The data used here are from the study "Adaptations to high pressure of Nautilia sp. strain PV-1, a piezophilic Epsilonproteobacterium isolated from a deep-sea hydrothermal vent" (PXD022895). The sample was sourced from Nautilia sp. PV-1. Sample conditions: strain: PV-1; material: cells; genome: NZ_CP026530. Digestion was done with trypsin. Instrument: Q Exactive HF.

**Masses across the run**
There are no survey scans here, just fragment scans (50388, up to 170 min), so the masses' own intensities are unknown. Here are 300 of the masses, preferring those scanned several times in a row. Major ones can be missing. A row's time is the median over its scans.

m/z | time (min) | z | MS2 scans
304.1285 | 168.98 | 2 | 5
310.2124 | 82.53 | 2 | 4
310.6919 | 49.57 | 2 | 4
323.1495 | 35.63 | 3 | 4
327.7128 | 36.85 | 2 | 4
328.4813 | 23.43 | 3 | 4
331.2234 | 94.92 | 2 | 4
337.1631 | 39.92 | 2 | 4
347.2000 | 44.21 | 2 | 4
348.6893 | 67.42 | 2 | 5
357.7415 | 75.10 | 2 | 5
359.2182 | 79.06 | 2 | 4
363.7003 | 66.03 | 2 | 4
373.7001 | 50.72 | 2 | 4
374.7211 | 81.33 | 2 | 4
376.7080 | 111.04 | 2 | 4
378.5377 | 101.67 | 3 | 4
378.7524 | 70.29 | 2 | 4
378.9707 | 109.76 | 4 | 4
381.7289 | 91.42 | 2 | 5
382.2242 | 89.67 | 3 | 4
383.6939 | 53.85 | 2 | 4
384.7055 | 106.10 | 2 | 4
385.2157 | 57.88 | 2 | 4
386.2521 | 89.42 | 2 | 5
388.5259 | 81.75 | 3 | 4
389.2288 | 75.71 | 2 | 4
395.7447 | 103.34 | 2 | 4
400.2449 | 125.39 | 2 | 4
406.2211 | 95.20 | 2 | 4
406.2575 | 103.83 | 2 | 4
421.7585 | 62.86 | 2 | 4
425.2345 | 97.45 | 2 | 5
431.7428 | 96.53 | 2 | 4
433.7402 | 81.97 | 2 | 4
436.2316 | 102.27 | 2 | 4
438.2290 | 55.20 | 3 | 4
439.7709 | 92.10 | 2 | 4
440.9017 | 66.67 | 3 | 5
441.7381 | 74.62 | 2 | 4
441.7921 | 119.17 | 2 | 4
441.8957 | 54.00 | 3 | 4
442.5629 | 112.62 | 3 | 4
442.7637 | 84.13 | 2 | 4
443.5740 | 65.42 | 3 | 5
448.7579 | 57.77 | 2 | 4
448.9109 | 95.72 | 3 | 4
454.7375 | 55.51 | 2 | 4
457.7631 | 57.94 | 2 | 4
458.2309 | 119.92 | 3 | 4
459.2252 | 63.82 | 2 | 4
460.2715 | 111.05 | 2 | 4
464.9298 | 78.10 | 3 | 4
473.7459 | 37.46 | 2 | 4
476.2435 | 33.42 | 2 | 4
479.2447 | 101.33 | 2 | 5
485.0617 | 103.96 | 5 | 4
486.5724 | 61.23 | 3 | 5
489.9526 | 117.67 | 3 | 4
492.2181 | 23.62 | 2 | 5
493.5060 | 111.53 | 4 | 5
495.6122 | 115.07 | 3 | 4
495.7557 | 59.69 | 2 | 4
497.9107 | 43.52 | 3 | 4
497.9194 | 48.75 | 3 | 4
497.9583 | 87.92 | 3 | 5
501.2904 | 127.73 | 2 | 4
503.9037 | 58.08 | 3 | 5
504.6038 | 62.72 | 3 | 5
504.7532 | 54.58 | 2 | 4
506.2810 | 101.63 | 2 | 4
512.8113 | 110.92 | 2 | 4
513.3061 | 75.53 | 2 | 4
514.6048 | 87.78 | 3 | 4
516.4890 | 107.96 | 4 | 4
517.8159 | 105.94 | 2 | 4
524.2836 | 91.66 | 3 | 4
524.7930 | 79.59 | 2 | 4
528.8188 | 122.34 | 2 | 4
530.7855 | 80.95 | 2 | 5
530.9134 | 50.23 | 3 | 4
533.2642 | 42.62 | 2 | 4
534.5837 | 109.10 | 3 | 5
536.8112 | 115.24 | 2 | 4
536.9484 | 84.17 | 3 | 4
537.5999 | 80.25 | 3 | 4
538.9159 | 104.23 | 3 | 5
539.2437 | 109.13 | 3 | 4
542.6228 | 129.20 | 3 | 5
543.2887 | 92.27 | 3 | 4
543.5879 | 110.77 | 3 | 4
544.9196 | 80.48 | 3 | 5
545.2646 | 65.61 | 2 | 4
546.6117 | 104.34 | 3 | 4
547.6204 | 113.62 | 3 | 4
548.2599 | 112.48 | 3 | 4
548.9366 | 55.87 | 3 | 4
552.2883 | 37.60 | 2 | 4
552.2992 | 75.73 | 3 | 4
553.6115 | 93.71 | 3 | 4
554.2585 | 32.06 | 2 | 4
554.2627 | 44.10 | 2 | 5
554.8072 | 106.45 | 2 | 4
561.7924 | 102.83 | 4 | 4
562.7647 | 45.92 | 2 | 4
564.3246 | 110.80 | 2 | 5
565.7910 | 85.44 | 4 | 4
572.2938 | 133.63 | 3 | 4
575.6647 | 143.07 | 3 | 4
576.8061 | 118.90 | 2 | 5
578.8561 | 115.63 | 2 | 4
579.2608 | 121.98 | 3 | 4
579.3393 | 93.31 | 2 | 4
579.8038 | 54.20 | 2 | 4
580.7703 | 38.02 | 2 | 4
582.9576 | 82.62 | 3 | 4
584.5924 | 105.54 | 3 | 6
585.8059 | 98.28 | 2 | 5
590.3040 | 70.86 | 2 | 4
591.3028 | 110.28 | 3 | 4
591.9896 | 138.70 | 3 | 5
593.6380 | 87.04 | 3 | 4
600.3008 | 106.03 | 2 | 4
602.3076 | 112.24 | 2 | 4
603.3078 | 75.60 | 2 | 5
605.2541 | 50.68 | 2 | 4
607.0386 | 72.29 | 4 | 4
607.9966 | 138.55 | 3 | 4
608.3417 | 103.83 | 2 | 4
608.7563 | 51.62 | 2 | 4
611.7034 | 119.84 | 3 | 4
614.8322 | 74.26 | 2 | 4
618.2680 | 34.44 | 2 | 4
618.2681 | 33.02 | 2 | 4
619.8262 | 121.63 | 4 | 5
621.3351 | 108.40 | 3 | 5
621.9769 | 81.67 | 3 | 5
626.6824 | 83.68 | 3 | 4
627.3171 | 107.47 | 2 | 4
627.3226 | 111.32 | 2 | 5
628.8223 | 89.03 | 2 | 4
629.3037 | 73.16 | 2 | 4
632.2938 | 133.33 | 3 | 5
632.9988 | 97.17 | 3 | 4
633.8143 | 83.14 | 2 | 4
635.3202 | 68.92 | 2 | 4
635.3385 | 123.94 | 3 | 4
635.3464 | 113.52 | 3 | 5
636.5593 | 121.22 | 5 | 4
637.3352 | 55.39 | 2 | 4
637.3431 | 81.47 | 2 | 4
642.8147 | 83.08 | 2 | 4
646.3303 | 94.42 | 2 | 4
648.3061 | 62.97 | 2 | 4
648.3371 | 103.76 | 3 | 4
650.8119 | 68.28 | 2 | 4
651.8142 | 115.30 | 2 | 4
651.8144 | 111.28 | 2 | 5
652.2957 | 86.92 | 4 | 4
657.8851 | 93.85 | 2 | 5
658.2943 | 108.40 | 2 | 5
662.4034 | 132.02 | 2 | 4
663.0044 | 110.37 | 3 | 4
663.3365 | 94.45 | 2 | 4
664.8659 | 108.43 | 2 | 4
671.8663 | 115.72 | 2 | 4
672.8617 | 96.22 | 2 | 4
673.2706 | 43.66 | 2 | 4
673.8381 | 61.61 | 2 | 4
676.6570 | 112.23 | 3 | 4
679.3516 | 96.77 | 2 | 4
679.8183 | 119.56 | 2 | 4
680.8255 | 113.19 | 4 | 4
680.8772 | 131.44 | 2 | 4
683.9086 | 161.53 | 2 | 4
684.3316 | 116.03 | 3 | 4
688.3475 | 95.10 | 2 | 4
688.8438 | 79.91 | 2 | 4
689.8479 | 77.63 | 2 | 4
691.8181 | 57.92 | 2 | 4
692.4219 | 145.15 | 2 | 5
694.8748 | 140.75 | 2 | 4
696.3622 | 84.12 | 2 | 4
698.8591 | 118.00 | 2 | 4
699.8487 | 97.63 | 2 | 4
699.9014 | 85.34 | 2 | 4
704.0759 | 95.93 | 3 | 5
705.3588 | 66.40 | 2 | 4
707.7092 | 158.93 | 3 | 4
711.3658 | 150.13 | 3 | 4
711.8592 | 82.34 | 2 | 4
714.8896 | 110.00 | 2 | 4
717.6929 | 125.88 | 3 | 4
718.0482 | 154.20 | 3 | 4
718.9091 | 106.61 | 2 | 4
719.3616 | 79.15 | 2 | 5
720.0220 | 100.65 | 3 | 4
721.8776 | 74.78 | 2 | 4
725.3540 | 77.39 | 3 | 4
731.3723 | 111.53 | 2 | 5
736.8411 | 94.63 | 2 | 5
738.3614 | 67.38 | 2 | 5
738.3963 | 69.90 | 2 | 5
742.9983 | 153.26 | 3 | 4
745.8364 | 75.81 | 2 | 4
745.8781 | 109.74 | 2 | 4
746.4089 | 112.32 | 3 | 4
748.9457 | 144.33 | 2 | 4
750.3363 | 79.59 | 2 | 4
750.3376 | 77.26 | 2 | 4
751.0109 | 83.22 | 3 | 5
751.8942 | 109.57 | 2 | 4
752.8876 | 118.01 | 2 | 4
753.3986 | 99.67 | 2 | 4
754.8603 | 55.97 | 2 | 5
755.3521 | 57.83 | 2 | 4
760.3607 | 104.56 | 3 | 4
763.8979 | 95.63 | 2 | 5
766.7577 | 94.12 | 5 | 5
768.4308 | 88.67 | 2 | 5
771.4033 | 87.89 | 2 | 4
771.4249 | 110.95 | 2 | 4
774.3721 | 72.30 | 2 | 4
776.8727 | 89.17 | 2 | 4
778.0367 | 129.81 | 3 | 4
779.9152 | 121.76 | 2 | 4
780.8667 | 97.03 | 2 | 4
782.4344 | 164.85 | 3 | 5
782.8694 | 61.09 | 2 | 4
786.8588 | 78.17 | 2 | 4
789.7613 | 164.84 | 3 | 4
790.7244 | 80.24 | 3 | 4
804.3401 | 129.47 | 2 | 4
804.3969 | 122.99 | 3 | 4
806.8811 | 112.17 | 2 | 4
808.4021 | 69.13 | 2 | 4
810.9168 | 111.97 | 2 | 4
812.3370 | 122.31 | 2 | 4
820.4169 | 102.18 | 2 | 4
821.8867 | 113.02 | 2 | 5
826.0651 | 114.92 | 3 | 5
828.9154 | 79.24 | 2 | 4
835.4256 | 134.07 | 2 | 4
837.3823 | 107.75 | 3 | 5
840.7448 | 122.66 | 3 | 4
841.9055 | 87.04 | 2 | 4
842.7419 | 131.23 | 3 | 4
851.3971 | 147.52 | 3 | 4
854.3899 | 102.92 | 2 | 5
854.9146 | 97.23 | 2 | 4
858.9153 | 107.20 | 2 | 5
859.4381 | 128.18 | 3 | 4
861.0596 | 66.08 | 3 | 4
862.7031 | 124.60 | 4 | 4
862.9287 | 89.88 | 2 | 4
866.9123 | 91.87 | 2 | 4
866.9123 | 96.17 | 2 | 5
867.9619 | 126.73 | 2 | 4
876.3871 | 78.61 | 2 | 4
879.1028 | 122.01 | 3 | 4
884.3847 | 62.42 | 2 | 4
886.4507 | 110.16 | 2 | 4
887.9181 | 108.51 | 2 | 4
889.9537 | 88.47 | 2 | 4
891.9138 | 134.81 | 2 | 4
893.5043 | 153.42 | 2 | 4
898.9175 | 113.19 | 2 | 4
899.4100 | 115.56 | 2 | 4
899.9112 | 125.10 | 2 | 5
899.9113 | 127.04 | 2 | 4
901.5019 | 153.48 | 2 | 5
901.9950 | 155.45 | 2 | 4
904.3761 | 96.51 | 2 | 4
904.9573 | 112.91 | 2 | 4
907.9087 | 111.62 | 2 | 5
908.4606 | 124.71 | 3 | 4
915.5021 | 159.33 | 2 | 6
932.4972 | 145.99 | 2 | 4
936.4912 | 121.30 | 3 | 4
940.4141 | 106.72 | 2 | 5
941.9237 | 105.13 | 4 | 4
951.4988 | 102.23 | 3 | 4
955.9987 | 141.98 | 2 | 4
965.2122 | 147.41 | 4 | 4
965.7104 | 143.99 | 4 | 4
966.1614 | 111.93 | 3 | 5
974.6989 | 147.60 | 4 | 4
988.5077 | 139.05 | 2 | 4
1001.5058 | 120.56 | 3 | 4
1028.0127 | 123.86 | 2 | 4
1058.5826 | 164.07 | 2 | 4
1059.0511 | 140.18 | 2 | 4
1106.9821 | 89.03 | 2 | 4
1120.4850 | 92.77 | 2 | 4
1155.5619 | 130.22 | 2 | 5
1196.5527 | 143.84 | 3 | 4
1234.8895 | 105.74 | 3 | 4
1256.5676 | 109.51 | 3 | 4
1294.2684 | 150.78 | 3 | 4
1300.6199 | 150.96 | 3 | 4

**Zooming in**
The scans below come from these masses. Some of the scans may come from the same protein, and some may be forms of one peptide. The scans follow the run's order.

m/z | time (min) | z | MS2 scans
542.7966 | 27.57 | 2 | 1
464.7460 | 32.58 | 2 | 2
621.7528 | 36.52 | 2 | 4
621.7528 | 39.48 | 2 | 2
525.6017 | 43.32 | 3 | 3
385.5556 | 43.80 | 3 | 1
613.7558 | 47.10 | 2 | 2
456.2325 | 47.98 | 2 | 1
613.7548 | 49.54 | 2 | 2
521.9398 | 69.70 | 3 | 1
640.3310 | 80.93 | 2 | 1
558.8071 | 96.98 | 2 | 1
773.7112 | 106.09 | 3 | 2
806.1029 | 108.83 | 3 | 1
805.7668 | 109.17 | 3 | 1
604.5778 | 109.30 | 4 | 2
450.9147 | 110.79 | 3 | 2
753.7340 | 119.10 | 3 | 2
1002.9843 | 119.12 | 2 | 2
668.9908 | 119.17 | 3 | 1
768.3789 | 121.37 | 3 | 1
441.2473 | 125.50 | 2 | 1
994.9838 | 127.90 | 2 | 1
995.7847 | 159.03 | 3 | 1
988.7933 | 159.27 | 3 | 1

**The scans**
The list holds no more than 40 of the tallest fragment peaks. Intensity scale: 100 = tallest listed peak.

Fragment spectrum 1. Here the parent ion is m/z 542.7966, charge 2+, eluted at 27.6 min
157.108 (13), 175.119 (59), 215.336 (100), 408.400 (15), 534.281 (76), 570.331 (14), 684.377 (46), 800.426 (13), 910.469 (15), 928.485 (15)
Assignment: RQAITNPER - 99%
Annotation: 157.108 y1-H2O; 175.119 y1; 534.281 p-NH3^2; 570.331 b5; 684.377 b6; 800.426 y7; 910.469 b8; 928.485 y8

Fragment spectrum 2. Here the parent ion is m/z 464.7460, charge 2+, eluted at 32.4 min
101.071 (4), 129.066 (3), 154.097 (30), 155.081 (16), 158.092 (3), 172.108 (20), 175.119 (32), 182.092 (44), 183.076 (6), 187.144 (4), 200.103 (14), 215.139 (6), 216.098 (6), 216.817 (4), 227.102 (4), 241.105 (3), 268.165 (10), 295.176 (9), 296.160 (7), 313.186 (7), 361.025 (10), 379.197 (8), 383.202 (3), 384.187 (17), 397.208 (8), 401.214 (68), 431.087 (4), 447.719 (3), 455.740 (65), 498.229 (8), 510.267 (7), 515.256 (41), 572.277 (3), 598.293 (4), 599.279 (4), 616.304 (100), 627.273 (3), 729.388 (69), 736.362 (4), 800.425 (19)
Assignment: QAITNPER - 99%
Annotation: 101.071 a1; 158.092 y1-NH3; 172.108 a2; 175.119 y1; 182.092 b2-H2O; 183.076 b2-NH3; 187.144 int(IT-CO); 200.103 b2; 215.139 int(IT); 216.098 int(TN); 227.102 int(PE); 295.176 b3-H2O; 296.160 b3-NH3; 313.186 b3; 383.202 y3-H2O; 384.187 y3-NH3; 397.208 b4-NH3; 401.214 y3; 455.740 p-H2O^2; 498.229 y4-NH3; 510.267 b5-H2O; 515.256 y4; 598.293 y5-H2O; 599.279 y5-NH3; 616.304 y5; 729.388 y6; 736.362 b7-H2O; 800.425 y7

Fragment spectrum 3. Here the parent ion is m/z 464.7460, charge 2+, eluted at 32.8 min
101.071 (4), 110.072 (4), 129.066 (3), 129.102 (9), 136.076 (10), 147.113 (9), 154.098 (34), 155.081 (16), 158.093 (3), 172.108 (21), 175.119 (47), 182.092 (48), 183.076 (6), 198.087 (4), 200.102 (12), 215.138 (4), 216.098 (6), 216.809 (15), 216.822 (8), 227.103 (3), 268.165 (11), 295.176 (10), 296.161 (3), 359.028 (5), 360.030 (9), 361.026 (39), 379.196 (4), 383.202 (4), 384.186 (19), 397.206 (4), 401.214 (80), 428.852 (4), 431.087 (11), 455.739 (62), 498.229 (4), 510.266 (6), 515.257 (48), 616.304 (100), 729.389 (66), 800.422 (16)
The same precursor as scan 2 and at about the same time. The peaks in common include scan 2's b2, y1, y3, y4, y5, y6 and y7.
Assignment: QAITNPER - 99%
Annotation: 101.071 a1; 158.093 y1-NH3; 172.108 a2; 175.119 y1; 182.092 b2-H2O; 183.076 b2-NH3; 198.087 int(TN-H2O); 200.102 b2; 215.138 int(IT); 216.098 int(TN); 227.103 int(PE); 295.176 b3-H2O; 296.161 b3-NH3; 383.202 y3-H2O; 384.186 y3-NH3; 397.206 b4-NH3; 401.214 y3; 455.739 p-H2O^2; 498.229 y4-NH3; 510.266 b5-H2O; 515.257 y4; 616.304 y5; 729.389 y6; 800.422 y7

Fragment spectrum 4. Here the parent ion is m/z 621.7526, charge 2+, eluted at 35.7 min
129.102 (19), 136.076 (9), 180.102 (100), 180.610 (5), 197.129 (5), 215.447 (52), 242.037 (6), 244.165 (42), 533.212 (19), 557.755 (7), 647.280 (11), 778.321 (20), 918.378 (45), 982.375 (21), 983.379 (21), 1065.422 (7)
Assignment: IM[+15.9949]GM[+15.9949]MC[+57.0215]NEPK - 85%
Annotation: 129.102 y1-H2O; 197.129 b2-CH4SO; 244.165 y2; 647.280 y5; 778.321 y6; 918.378 y8-CH4SO; 982.375 y8; 983.379 y8 13C; 1065.422 y9-CH4SO

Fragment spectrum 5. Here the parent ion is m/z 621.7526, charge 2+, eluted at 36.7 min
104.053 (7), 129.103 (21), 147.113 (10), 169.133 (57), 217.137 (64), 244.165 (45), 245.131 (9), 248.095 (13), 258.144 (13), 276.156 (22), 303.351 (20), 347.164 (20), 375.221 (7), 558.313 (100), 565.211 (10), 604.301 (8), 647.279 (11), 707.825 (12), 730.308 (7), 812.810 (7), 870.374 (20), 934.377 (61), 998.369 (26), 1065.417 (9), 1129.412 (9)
Assignment: IMGM[+15.9949]M[+15.9949]C[+57.0215]NEPK - 99%
Annotation: 104.053 imm M; 129.103 y1-H2O; 147.113 y1; 217.137 a2; 244.165 y2; 245.131 b2; 565.211 y9^2; 647.279 y5; 934.377 y8-CH4SO; 998.369 y8; 1065.417 y9-CH4SO; 1129.412 y9

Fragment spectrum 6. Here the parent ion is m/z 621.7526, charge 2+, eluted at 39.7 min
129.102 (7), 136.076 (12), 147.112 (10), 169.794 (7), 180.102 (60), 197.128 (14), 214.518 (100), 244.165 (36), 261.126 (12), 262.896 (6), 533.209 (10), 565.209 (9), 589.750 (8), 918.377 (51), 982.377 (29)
Same precursor as scan 5, but 3 min later. A modification may sit on another residue here, which would move the fragments between the two sites. The peaks in common include scan 5's y1, y2 and y9^2.
Assignment: IM[+15.9949]GMM[+15.9949]C[+57.0215]NEPK - 55%; else IM[+15.9949]GM[+15.9949]MC[+57.0215]NEPK - 35%
Annotation for the leading candidate: 129.102 y1-H2O; 147.112 y1; 197.128 b2-CH4SO; 244.165 y2; 261.126 b2; 533.209 y9-CH4SO^2; 565.209 y9^2; 589.750 p-CH4SO^2; 918.377 y8-CH4SO; 982.377 y8

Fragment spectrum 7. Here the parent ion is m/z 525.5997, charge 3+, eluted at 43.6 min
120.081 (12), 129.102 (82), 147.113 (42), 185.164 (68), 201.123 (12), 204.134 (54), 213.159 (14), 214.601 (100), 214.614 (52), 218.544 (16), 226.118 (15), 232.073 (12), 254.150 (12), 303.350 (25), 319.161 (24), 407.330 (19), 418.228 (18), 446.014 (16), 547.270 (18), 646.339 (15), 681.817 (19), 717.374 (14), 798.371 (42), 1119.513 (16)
Assignment: IVDKNGAC[+57.0215]AVEVDGK - 99%
Annotation: 129.102 y1-H2O; 147.113 y1; 185.164 a2; 204.134 y2; 213.159 b2; 232.073 int(AC[+57.0215]); 319.161 y3; 418.228 y4; 547.270 y5; 646.339 y6; 681.817 y13^2; 717.374 y7; 1119.513 y11

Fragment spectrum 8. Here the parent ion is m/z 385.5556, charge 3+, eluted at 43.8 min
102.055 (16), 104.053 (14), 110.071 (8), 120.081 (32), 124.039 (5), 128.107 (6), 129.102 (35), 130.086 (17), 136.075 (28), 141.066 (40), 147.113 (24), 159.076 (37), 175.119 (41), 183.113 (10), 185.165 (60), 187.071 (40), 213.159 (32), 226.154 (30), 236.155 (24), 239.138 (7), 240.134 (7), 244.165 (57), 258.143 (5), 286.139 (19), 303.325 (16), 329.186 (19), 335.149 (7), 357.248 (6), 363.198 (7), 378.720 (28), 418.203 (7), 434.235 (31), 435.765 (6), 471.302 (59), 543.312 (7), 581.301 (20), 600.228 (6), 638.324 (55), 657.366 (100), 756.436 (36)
Assignment: GEVLVGEPAKR - 99%
Annotation: 102.055 imm E; 159.076 a2; 175.119 y1; 185.165 int(VL-CO); 187.071 b2; 213.159 int(VL); 236.155 y4^2; 258.143 a3; 286.139 b3; 329.186 y6^2; 378.720 y7^2; 471.302 y4; 657.366 y6; 756.436 y7
Likely also present: MGFASTR, 2+, precursor 385.19. Ions: 363.198 y3; 434.235 y4; 581.301 y5; 638.324 y6

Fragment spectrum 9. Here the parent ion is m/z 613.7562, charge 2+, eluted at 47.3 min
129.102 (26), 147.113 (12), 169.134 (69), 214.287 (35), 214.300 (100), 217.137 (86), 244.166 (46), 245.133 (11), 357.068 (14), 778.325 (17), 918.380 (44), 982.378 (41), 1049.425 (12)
Compared with scan 4, this peptide measures about 15.99 Da lighter. The peaks in common include scan 4's y2, y6 and y8.
Assignment: IMGM[+15.9949]MC[+57.0215]NEPK - 85%
Annotation: 129.102 y1-H2O; 147.113 y1; 217.137 a2; 244.166 y2; 245.133 b2; 778.325 y6; 918.380 y8-CH4SO; 982.378 y8; 1049.425 y9-CH4SO

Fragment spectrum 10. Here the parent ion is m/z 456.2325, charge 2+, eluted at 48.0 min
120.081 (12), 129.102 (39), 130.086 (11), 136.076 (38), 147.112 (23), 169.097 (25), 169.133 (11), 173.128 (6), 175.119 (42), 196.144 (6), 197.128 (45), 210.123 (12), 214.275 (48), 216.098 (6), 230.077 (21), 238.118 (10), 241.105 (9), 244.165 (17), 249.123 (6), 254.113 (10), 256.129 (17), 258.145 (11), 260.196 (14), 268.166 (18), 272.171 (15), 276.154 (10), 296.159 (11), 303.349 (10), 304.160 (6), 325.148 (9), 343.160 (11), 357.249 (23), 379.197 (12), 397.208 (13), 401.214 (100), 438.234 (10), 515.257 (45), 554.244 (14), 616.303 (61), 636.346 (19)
Against scan 2, this peptide measures about 17.03 Da lighter. Recurring here: scan 2's y1, y3, y4 and y5. Shifted by that mass: scan 2's b3 to 296.159.
Assignment: [-17.0265]-QAITNPER - 99%
Annotation: 175.119 y1; 249.123 y4-H2O^2; 268.166 a3; 296.159 b3; 304.160 y2; 379.197 b4-H2O; 397.208 b4; 401.214 y3; 515.257 y4; 616.303 y5

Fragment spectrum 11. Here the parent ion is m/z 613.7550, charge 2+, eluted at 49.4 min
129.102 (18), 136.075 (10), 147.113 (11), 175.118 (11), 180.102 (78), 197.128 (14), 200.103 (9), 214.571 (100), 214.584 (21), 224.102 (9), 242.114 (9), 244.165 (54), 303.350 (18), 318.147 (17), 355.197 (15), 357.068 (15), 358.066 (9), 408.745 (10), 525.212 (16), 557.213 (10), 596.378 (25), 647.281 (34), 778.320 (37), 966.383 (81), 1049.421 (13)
The same precursor as scan 9, but 2 min later. A modification may sit on another residue here, which would move the fragments between the two sites. The peaks in common include scan 9's y1, y2 and y6.
Assignment: IM[+15.9949]GMMC[+57.0215]NEPK - 99%
Annotation: 129.102 y1-H2O; 147.113 y1; 197.128 b2-CH4SO; 244.165 y2; 318.147 b3; 355.197 y3-H2O; 525.212 y9-CH4SO^2; 557.213 y9^2; 647.281 y5; 778.320 y6; 966.383 y8; 1049.421 y9-CH4SO

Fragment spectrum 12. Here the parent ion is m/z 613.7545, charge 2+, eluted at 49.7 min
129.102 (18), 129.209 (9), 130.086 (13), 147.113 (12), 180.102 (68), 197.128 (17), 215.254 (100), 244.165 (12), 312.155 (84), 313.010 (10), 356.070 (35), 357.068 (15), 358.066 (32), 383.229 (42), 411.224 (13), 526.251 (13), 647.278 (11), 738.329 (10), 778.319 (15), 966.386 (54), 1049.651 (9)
The same precursor as scan 11 and at about the same time. Shared peaks include that scan's y1, y2, y5, y6 and y8.
Assignment: IM[+15.9949]GMMC[+57.0215]NEPK - 98%
Annotation: 129.102 y1-H2O; 130.086 y1-NH3; 147.113 y1; 197.128 b2-CH4SO; 244.165 y2; 647.278 y5; 778.319 y6; 966.386 y8

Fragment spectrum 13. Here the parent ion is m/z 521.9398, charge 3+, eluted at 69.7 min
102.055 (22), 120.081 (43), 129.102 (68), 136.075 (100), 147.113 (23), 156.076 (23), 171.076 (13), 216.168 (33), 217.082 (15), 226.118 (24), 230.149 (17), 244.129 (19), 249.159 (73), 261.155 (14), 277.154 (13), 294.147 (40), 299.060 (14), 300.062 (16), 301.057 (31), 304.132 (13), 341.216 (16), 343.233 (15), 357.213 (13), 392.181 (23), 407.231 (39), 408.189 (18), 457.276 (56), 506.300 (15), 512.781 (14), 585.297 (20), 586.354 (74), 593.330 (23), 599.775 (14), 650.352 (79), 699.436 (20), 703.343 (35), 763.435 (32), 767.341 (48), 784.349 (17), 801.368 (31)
Assignment: none found

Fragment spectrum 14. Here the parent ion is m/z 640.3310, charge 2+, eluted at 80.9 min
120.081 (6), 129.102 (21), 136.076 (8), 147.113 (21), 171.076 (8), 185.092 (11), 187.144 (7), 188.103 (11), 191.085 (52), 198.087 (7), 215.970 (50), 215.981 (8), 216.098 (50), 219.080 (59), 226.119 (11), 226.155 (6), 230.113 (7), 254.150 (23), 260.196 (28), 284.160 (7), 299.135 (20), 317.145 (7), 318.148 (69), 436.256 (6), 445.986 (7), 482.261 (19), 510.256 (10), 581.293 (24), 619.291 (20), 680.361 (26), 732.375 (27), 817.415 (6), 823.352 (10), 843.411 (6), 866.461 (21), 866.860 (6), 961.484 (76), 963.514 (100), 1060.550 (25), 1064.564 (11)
Assignment: NTTPSVVAFTDK - 99%
Annotation: 120.081 imm F; 129.102 y1-H2O; 147.113 y1; 188.103 a2; 198.087 b2-H2O; 216.098 b2; 284.160 int(PSV); 299.135 b3-H2O; 317.145 b3; 482.261 y9^2; 510.256 y4; 581.293 y5; 680.361 y6; 866.461 y8; 963.514 y9; 1064.564 y10
Likely also present: M[+15.9949]AVTQIEDDLK, 2+, precursor 639.82. Ions: 219.080 b2; 260.196 y2; 318.148 b3; 619.291 y5; 732.375 y6; 961.484 y8; 1060.550 y9

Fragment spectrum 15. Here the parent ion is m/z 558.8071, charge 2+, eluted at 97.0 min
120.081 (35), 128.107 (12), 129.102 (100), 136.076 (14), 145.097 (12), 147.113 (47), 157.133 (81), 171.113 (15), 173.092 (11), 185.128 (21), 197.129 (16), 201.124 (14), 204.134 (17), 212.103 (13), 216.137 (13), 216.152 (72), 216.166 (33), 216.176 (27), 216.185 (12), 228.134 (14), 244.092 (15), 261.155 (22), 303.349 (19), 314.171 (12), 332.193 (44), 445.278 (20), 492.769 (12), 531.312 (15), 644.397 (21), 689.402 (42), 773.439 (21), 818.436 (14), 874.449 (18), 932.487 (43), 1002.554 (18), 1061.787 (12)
Assignment: ALNEMLLAGGK - 99%
Annotation: 129.102 y1-H2O; 147.113 y1; 157.133 a2; 185.128 b2; 204.134 y2; 261.155 y3; 332.193 y4; 445.278 y5; 689.402 y7; 932.487 y9

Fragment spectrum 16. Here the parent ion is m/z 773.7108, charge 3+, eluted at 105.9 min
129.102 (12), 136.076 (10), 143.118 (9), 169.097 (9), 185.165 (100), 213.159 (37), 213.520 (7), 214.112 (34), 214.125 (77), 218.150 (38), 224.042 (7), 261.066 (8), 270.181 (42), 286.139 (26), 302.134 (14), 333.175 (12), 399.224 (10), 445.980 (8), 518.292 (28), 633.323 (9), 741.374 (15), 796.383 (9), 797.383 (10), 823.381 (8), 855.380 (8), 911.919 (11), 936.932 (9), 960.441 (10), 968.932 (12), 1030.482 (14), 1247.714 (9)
Assignment: VIGIDLGTTNSAM[+15.9949]AYYDGKDAK - 90%
Annotation: 129.102 y1-H2O; 136.076 imm Y; 185.165 a2; 213.159 b2; 218.150 y2; 270.181 b3; 286.139 int(GID); 333.175 y3; 399.224 int(IGID); 518.292 y5; 633.323 y6; 796.383 y7; 797.383 y7 13C; 936.932 y18-CH4SO^2; 968.932 y18^2; 1030.482 y9

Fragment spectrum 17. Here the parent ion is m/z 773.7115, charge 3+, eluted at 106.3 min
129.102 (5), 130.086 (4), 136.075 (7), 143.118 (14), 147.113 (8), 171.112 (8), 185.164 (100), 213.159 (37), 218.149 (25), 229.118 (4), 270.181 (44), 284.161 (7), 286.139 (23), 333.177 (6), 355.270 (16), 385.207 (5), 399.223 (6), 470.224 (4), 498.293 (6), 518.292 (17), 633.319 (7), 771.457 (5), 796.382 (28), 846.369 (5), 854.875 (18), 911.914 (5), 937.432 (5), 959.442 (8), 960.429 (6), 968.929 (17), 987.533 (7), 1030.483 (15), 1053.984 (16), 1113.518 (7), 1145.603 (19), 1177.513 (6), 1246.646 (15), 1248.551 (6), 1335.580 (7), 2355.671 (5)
The same precursor as scan 16 and at about the same time. The peaks in common include scan 16's b3, y2, y3, y5, y6, y7, y9 and y18^2.
Assignment: VIGIDLGTTNSAM[+15.9949]AYYDGKDAK - 99%
Annotation: 129.102 y1-H2O; 130.086 y1-NH3; 136.075 imm Y; 143.118 int(IG-CO); 147.113 y1; 171.112 int(IG); 185.164 a2; 213.159 b2; 218.149 y2; 229.118 int(ID); 270.181 b3; 286.139 int(GID); 333.177 y3; 399.223 int(IGID); 498.293 b5; 518.292 y5; 633.319 y6; 796.382 y7; 846.369 y16-NH3^2; 854.875 y16^2; 959.442 y8; 968.929 y18^2; 1030.483 y9; 1053.984 y20^2; 1113.518 y10-CH4SO; 1177.513 y10; 1248.551 y11; 1335.580 y12

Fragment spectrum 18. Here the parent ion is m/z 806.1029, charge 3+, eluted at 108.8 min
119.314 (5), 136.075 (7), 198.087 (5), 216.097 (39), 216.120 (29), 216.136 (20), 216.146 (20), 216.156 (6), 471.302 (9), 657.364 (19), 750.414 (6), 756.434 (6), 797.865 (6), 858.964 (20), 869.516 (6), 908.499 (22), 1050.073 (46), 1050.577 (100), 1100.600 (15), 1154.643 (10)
Assignment: NTTPSVVAFTDKGEVLVGEPAKR picked at isotope +1 - 90%
Annotation: 198.087 b2-H2O; 216.097 b2; 471.302 y4; 657.364 y6; 756.434 y7; 858.964 y16^2; 869.516 y8; 908.499 y17^2; 1050.073 y20^2; 1050.577 y20^2 13C; 1100.600 y21^2; 1154.643 y11

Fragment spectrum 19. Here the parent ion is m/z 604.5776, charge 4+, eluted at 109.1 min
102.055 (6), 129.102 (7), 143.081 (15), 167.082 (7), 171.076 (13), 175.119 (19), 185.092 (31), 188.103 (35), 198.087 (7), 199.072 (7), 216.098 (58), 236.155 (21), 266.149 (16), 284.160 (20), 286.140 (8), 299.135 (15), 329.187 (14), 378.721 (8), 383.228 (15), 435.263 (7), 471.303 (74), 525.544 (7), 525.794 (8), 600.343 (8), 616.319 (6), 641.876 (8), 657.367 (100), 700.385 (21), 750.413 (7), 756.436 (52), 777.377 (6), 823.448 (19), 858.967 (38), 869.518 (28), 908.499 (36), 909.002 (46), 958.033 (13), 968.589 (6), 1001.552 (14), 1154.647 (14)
Relative to scan 8, this peptide measures about 1260.64 Da heavier. Shared peaks include that scan's y1, y4, y4^2, y6, y6^2, y7 and y7^2.
Assignment: NTTPSVVAFTDKGEVLVGEPAKR - 99%
Annotation: 102.055 imm E; 167.082 int(PS-H2O); 175.119 y1; 185.092 int(PS); 188.103 a2; 198.087 b2-H2O; 199.072 b2-NH3; 216.098 b2; 236.155 y4^2; 266.149 int(PSV-H2O); 284.160 int(PSV); 286.140 int(TPS); 299.135 b3-H2O; 329.187 y6^2; 378.721 y7^2; 383.228 int(PSVV); 435.263 y8^2; 471.303 y4; 525.544 y20^4; 525.794 y20^4 13C; 600.343 y5; 641.876 y12^2; 657.367 y6; 700.385 y20^3; 756.436 y7; 823.448 y15^2; 858.967 y16^2; 869.518 y8; 908.499 y17^2; 909.002 y17^2 13C; 958.033 y18^2; 968.589 y9; 1001.552 y19^2; 1154.647 y11

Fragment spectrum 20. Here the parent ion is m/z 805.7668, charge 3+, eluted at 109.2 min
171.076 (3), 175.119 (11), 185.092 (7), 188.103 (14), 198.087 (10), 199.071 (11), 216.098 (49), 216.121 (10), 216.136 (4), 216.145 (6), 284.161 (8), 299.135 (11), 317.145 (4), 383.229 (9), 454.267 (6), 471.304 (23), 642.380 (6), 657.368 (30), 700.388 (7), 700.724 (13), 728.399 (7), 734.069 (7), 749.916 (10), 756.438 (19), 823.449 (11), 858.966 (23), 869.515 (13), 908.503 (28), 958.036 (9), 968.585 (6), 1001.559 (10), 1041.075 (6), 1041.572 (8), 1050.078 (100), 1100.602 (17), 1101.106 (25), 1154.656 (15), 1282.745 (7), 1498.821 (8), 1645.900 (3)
Same neutral mass as scan 19, at another charge and at about the same time. Shared peaks include that scan's y9, y11, y15^2, y16^2, y17^2, y18^2, y19^2 and y20^3.
Assignment: NTTPSVVAFTDKGEVLVGEPAKR - 99%
Annotation: 175.119 y1; 185.092 int(PS); 188.103 a2; 198.087 b2-H2O; 199.071 b2-NH3; 216.098 b2; 284.161 int(PSV); 299.135 b3-H2O; 317.145 b3; 383.229 int(PSVV); 454.267 int(PSVVA); 471.304 y4; 657.368 y6; 700.388 y20^3; 700.724 y20^3 13C; 734.069 y21^3; 749.916 y14^2; 756.438 y7; 823.449 y15^2; 858.966 y16^2; 869.515 y8; 908.503 y17^2; 958.036 y18^2; 968.585 y9; 1001.559 y19^2; 1041.075 y20-H2O^2; 1041.572 y20-NH3^2; 1050.078 y20^2; 1100.602 y21^2; 1101.106 y21^2 13C; 1154.656 y11; 1282.745 y12; 1498.821 y14; 1645.900 y15

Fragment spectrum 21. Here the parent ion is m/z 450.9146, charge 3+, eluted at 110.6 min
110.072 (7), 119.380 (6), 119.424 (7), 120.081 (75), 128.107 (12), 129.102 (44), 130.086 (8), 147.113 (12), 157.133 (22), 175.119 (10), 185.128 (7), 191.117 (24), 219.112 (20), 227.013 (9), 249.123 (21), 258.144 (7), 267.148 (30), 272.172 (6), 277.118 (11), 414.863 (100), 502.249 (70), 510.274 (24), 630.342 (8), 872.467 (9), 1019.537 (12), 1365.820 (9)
Assignment: IAFFEIKPEEK - 99%
Annotation: 120.081 imm F; 129.102 y1-H2O; 130.086 y1-NH3; 147.113 y1; 157.133 a2; 185.128 b2; 191.117 int(AF-CO); 219.112 int(AF); 249.123 int(FE-CO); 258.144 y2-H2O; 277.118 int(FE); 502.249 y4; 510.274 y8^2; 630.342 y5; 872.467 y7; 1019.537 y8

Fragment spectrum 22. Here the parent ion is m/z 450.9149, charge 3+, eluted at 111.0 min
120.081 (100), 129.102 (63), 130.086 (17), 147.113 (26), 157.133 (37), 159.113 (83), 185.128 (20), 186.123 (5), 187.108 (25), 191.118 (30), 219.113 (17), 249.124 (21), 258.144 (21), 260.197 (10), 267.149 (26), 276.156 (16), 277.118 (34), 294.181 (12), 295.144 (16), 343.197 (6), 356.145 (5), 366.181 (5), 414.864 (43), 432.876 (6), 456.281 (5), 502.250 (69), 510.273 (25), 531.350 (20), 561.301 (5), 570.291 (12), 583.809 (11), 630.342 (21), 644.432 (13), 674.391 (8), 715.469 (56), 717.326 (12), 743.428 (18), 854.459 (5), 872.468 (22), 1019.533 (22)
The same precursor as scan 21 and at about the same time. The peaks in common include that scan's b2, y1, y4, y5, y7, y8 and y8^2.
Assignment: IAFFEIKPEEK - 99%
Annotation: 120.081 imm F; 129.102 y1-H2O; 130.086 y1-NH3; 147.113 y1; 157.133 a2; 185.128 b2; 191.118 int(AF-CO); 219.113 int(AF); 249.124 int(FE-CO); 258.144 y2-H2O; 267.149 int(FF-CO); 276.156 y2; 277.118 int(FE); 295.144 int(FF); 356.145 int(PEE); 366.181 int(AFF); 502.250 y4; 510.273 y8^2; 583.809 y9^2; 630.342 y5; 743.428 y6; 854.459 y7-H2O; 872.468 y7; 1019.533 y8

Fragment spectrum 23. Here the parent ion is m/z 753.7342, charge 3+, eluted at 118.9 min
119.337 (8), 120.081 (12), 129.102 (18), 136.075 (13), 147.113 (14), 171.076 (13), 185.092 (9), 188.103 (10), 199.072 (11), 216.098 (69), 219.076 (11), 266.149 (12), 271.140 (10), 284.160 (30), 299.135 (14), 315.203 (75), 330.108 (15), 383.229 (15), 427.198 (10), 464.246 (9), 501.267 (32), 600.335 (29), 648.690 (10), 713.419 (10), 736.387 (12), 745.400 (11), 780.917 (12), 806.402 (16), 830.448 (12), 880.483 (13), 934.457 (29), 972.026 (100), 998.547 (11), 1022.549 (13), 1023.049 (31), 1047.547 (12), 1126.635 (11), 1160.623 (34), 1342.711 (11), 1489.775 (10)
Against scan 20, this peptide measures about 156.10 Da lighter. The peaks in common include scan 20's b2. Moved by the same mass: that scan's y4 to 315.203 (y3 here), y6 to 501.267 (y5 here), y7 to 600.335 (y6 here), y8 to 713.419 (y7 here), y11 to 998.547 (y10 here).
Assignment: NTTPSVVAFTDKGEVLVGEPAK - 99%
Annotation: 120.081 imm F; 129.102 y1-H2O; 147.113 y1; 185.092 int(PS); 188.103 a2; 199.072 b2-NH3; 216.098 b2; 266.149 int(PSV-H2O); 284.160 int(PSV); 299.135 b3-H2O; 315.203 y3; 383.229 int(PSVV); 501.267 y5; 600.335 y6; 713.419 y7; 736.387 y14-H2O^2; 745.400 y14^2; 780.917 y15^2; 972.026 y19^2; 998.547 y10; 1022.549 y20^2; 1126.635 y11; 1342.711 y13; 1489.775 y14

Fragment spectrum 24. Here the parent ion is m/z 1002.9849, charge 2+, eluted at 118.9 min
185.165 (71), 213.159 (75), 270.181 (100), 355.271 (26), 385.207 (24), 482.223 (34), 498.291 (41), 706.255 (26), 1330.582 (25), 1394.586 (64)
Relative to scan 16, this peptide measures about 314.16 Da lighter. Shared peaks include that scan's b2 and b3. Moved by the same mass: scan 16's y7 to 482.223 (y4 here).
Assignment: VIGIDLGTTNSAM[+15.9949]AYYDGK - 90%
Annotation: 185.165 a2; 213.159 b2; 270.181 b3; 482.223 y4; 498.291 b5; 1330.582 y13-CH4SO; 1394.586 y13

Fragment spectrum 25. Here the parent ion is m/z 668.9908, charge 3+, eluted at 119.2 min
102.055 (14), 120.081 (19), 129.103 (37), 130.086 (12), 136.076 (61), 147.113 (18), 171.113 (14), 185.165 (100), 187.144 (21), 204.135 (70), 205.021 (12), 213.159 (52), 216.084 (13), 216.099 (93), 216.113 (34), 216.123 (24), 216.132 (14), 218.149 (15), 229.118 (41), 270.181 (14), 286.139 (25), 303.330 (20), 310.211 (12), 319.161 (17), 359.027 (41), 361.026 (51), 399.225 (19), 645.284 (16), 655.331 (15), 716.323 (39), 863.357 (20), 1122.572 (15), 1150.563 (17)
Relative to scan 16, this peptide measures about 314.16 Da lighter. Shared peaks include that scan's b2 and b3. Moved by the same mass: that scan's y5 to 204.135 (y2 here), y6 to 319.161 (y3 here), y9 to 716.323 (y6 here).
Assignment: VIGIDLGTTNSAM[+15.9949]AYYDGK - 90%
Annotation: 129.103 y1-H2O; 130.086 y1-NH3; 136.076 imm Y; 147.113 y1; 171.113 int(IG); 185.165 a2; 204.135 y2; 213.159 b2; 216.099 int(TN); 229.118 int(ID); 270.181 b3; 286.139 int(GID); 319.161 y3; 399.225 int(IGID); 645.284 y5; 716.323 y6; 863.357 y7

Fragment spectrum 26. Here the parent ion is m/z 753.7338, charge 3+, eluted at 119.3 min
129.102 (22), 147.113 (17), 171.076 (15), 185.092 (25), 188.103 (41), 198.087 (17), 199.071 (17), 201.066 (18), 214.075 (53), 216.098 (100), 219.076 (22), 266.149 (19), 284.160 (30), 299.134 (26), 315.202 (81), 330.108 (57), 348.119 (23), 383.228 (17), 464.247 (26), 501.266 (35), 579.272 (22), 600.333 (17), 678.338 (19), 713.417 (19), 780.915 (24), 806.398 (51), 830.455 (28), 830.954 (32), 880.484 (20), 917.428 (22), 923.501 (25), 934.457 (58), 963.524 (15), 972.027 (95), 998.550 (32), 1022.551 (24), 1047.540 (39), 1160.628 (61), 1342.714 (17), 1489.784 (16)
Same precursor as scan 23 and at about the same time. Recurring here: scan 23's y6, y7, y10, y13, y14, y15^2, y19^2 and y20^2.
Assignment: NTTPSVVAFTDKGEVLVGEPAK - 99%
Annotation: 129.102 y1-H2O; 147.113 y1; 185.092 int(PS); 188.103 a2; 198.087 b2-H2O; 199.071 b2-NH3; 216.098 b2; 266.149 int(PSV-H2O); 284.160 int(PSV); 299.134 b3-H2O; 315.202 y3; 383.228 int(PSVV); 501.266 y5; 600.333 y6; 713.417 y7; 780.915 y15^2; 830.455 y16^2; 830.954 y16^2 13C; 923.501 y18^2; 972.027 y19^2; 998.550 y10; 1022.551 y20^2; 1342.714 y13; 1489.784 y14

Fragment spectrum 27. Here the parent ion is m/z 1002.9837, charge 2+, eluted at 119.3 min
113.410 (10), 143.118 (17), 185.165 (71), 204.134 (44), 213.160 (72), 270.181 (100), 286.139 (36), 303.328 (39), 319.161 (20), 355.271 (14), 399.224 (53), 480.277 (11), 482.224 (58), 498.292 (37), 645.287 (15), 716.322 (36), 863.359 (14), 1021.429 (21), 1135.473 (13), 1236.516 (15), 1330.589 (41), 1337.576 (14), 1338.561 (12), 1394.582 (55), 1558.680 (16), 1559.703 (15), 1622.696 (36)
The same neutral mass as scan 25, in a different charge state and at about the same time. The peaks in common include that scan's b2, b3, y2, y3, y5, y6 and y7.
Assignment: VIGIDLGTTNSAM[+15.9949]AYYDGK - 99%
Annotation: 185.165 a2; 204.134 y2; 213.160 b2; 270.181 b3; 286.139 int(GID); 319.161 y3; 399.224 int(IGID); 480.277 b5-H2O; 482.224 y4; 498.292 b5; 645.287 y5; 716.322 y6; 863.359 y7; 1021.429 y9; 1135.473 y10; 1236.516 y11; 1330.589 y13-CH4SO; 1337.576 y12; 1394.582 y13; 1622.696 y15

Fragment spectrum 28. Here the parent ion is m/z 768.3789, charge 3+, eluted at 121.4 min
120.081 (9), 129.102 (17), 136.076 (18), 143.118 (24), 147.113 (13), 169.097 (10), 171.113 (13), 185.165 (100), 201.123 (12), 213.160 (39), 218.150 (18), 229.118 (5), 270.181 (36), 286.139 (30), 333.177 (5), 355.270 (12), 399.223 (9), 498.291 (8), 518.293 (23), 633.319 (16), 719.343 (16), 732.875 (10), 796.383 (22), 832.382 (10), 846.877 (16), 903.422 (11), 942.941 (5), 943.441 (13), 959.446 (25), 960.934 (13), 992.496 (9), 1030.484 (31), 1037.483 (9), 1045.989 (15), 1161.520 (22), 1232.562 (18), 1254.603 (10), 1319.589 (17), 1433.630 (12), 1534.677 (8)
Relative to scan 16, the neutral mass is about 16.00 Da lighter. Shared peaks include that scan's b2, b3, y2, y3, y5, y6, y7 and y9. Shifted by that mass, divided by the ion's charge: scan 16's y18^2 to 960.934.
Assignment: VIGIDLGTTNSAMAYYDGKDAK - 99%
Annotation: 129.102 y1-H2O; 136.076 imm Y; 143.118 int(IG-CO); 147.113 y1; 171.113 int(IG); 185.165 a2; 201.123 y2-NH3; 213.160 b2; 218.150 y2; 229.118 int(ID); 270.181 b3; 286.139 int(GID); 333.177 y3; 399.223 int(IGID); 498.291 b5; 518.293 y5; 633.319 y6; 796.383 y7; 846.877 y16^2; 903.422 y17^2; 959.446 y8; 960.934 y18^2; 1030.484 y9; 1037.483 y20-NH3^2; 1045.989 y20^2; 1161.520 y10; 1232.562 y11; 1319.589 y12; 1433.630 y13; 1534.677 y14

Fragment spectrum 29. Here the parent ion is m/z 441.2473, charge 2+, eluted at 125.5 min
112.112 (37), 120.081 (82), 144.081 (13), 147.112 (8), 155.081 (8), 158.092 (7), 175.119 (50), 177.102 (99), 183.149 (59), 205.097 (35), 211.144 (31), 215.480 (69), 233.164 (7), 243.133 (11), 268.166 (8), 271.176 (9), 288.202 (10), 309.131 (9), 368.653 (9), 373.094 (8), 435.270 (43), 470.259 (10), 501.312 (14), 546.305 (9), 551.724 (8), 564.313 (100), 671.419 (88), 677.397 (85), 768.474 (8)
Assignment: GFIEFIR - 99%
Annotation: 120.081 imm F; 158.092 y1-NH3; 175.119 y1; 177.102 a2; 205.097 b2; 243.133 int(IE); 271.176 y2-NH3; 288.202 y2; 435.270 y3; 546.305 y4-H2O; 564.313 y4; 677.397 y5

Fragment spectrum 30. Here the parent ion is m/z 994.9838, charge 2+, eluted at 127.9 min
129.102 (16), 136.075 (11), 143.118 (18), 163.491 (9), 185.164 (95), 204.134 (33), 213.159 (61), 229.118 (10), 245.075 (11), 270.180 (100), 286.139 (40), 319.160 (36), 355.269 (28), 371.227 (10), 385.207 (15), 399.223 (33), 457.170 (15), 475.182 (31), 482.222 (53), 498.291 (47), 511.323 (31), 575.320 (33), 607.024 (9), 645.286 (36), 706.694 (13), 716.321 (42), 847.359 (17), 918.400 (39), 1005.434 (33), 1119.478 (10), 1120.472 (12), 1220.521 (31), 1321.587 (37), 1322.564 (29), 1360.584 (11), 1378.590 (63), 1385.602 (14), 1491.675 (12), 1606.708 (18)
Compared with scan 25, this peptide measures about 16.00 Da lighter. The peaks in common include scan 25's b2, b3, y2, y3, y5 and y6. Moved by the same mass: that scan's y7 to 847.359.
Assignment: VIGIDLGTTNSAMAYYDGK - 99%
Annotation: 129.102 y1-H2O; 136.075 imm Y; 185.164 a2; 204.134 y2; 213.159 b2; 229.118 int(ID); 270.180 b3; 286.139 int(GID); 319.160 y3; 399.223 int(IGID); 482.222 y4; 498.291 b5; 645.286 y5; 716.321 y6; 847.359 y7; 918.400 y8; 1005.434 y9; 1119.478 y10; 1120.472 y10 13C; 1220.521 y11; 1360.584 y13-H2O; 1378.590 y13; 1491.675 y14; 1606.708 y15

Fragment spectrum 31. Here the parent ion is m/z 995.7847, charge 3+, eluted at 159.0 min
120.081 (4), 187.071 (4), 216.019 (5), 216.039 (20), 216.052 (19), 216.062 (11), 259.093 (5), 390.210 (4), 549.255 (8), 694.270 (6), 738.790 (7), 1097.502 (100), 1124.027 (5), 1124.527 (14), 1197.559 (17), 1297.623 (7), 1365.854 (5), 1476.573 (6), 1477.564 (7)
Assignment: DAEEFFGEEVTEAVITVPAYFNDSQR + a sodium ion in place of a proton (+21.982 Da) (site open) - 40%
Annotation: 120.081 imm F; 187.071 b2; 259.093 int(EE); 390.210 y3; 549.255 y9^2; 1097.502 y9; 1124.027 y20^2; 1197.559 y21^2; 1297.623 y11; 1476.573 b13; 1477.564 b13 13C

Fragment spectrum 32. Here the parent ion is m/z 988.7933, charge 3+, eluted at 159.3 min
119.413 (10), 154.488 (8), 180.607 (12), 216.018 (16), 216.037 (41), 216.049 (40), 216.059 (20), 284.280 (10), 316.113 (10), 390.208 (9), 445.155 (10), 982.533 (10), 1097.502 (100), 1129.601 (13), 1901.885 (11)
Assignment: DAEEFFGEEVTEAVITVPAYFNDSQR picked at isotope +1 - 60%
Annotation: 316.113 b3; 390.208 y3; 445.155 b4; 1097.502 y9

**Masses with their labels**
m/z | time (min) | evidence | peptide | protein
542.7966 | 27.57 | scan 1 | RQAITNPER | dnaK
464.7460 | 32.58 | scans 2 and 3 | QAITNPER | dnaK
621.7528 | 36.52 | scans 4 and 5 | IMGM[+15.9949]M[+15.9949]C[+57.0215]NEPK | dnaK
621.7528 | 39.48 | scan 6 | IM[+15.9949]GMM[+15.9949]C[+57.0215]NEPK (site uncertain) | dnaK
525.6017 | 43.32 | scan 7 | IVDKNGAC[+57.0215]AVEVDGK | dnaK
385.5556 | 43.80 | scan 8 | GEVLVGEPAKR | dnaK
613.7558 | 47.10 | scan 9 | IMGM[+15.9949]MC[+57.0215]NEPK | dnaK
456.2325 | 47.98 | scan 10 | [-17.0265]-QAITNPER | dnaK
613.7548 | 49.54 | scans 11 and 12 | IM[+15.9949]GMMC[+57.0215]NEPK | dnaK
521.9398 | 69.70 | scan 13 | no label | -
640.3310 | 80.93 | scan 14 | NTTPSVVAFTDK | dnaK
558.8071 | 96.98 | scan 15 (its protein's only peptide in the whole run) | ALNEMLLAGGK | Geranyltranstransferase (B9L6S8) (rests on one peptide)
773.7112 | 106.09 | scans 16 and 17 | VIGIDLGTTNSAM[+15.9949]AYYDGKDAK | dnaK
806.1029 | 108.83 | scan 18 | NTTPSVVAFTDKGEVLVGEPAKR picked at isotope +1 | dnaK
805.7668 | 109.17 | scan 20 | NTTPSVVAFTDKGEVLVGEPAKR | dnaK
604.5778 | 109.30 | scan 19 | NTTPSVVAFTDKGEVLVGEPAKR | dnaK
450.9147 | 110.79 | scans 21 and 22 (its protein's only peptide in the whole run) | IAFFEIKPEEK | D-3-phosphoglycerate dehydrogenase (B9L8U4) (rests on one peptide)
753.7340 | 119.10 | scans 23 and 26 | NTTPSVVAFTDKGEVLVGEPAK | dnaK
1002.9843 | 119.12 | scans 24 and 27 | VIGIDLGTTNSAM[+15.9949]AYYDGK | dnaK
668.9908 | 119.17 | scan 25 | VIGIDLGTTNSAM[+15.9949]AYYDGK | dnaK
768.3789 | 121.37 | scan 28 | VIGIDLGTTNSAMAYYDGKDAK | dnaK
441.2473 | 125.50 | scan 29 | GFIEFIR | DnaJ domain protein (B9L6D8)
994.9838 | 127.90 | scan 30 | VIGIDLGTTNSAMAYYDGK | dnaK
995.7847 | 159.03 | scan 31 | DAEEFFGEEVTEAVITVPAYFNDSQR with a sodium ion in place of a proton (+21.982 Da); the site is not settled (only a guess) | dnaK, if the peptide is right
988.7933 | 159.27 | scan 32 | DAEEFFGEEVTEAVITVPAYFNDSQR picked at isotope +1 (uncertain) | dnaK, if the peptide is right

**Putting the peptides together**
- Scans 1, 2, 3, 4, 5, 6, 7, 8, 9, 10, 11, 12, 14, 16, 17, 18, 19, 20, 23, 24, 25, 26, 27, 28 and 30: 10 peptides of Chaperone protein DnaK (dnaK, B9L8Z0, Nautilia profundicola). These scans cover residues 4-25, 34-64, 72-81 and 93-107 of its 626 residues. Scans 31 and 32 may belong here too.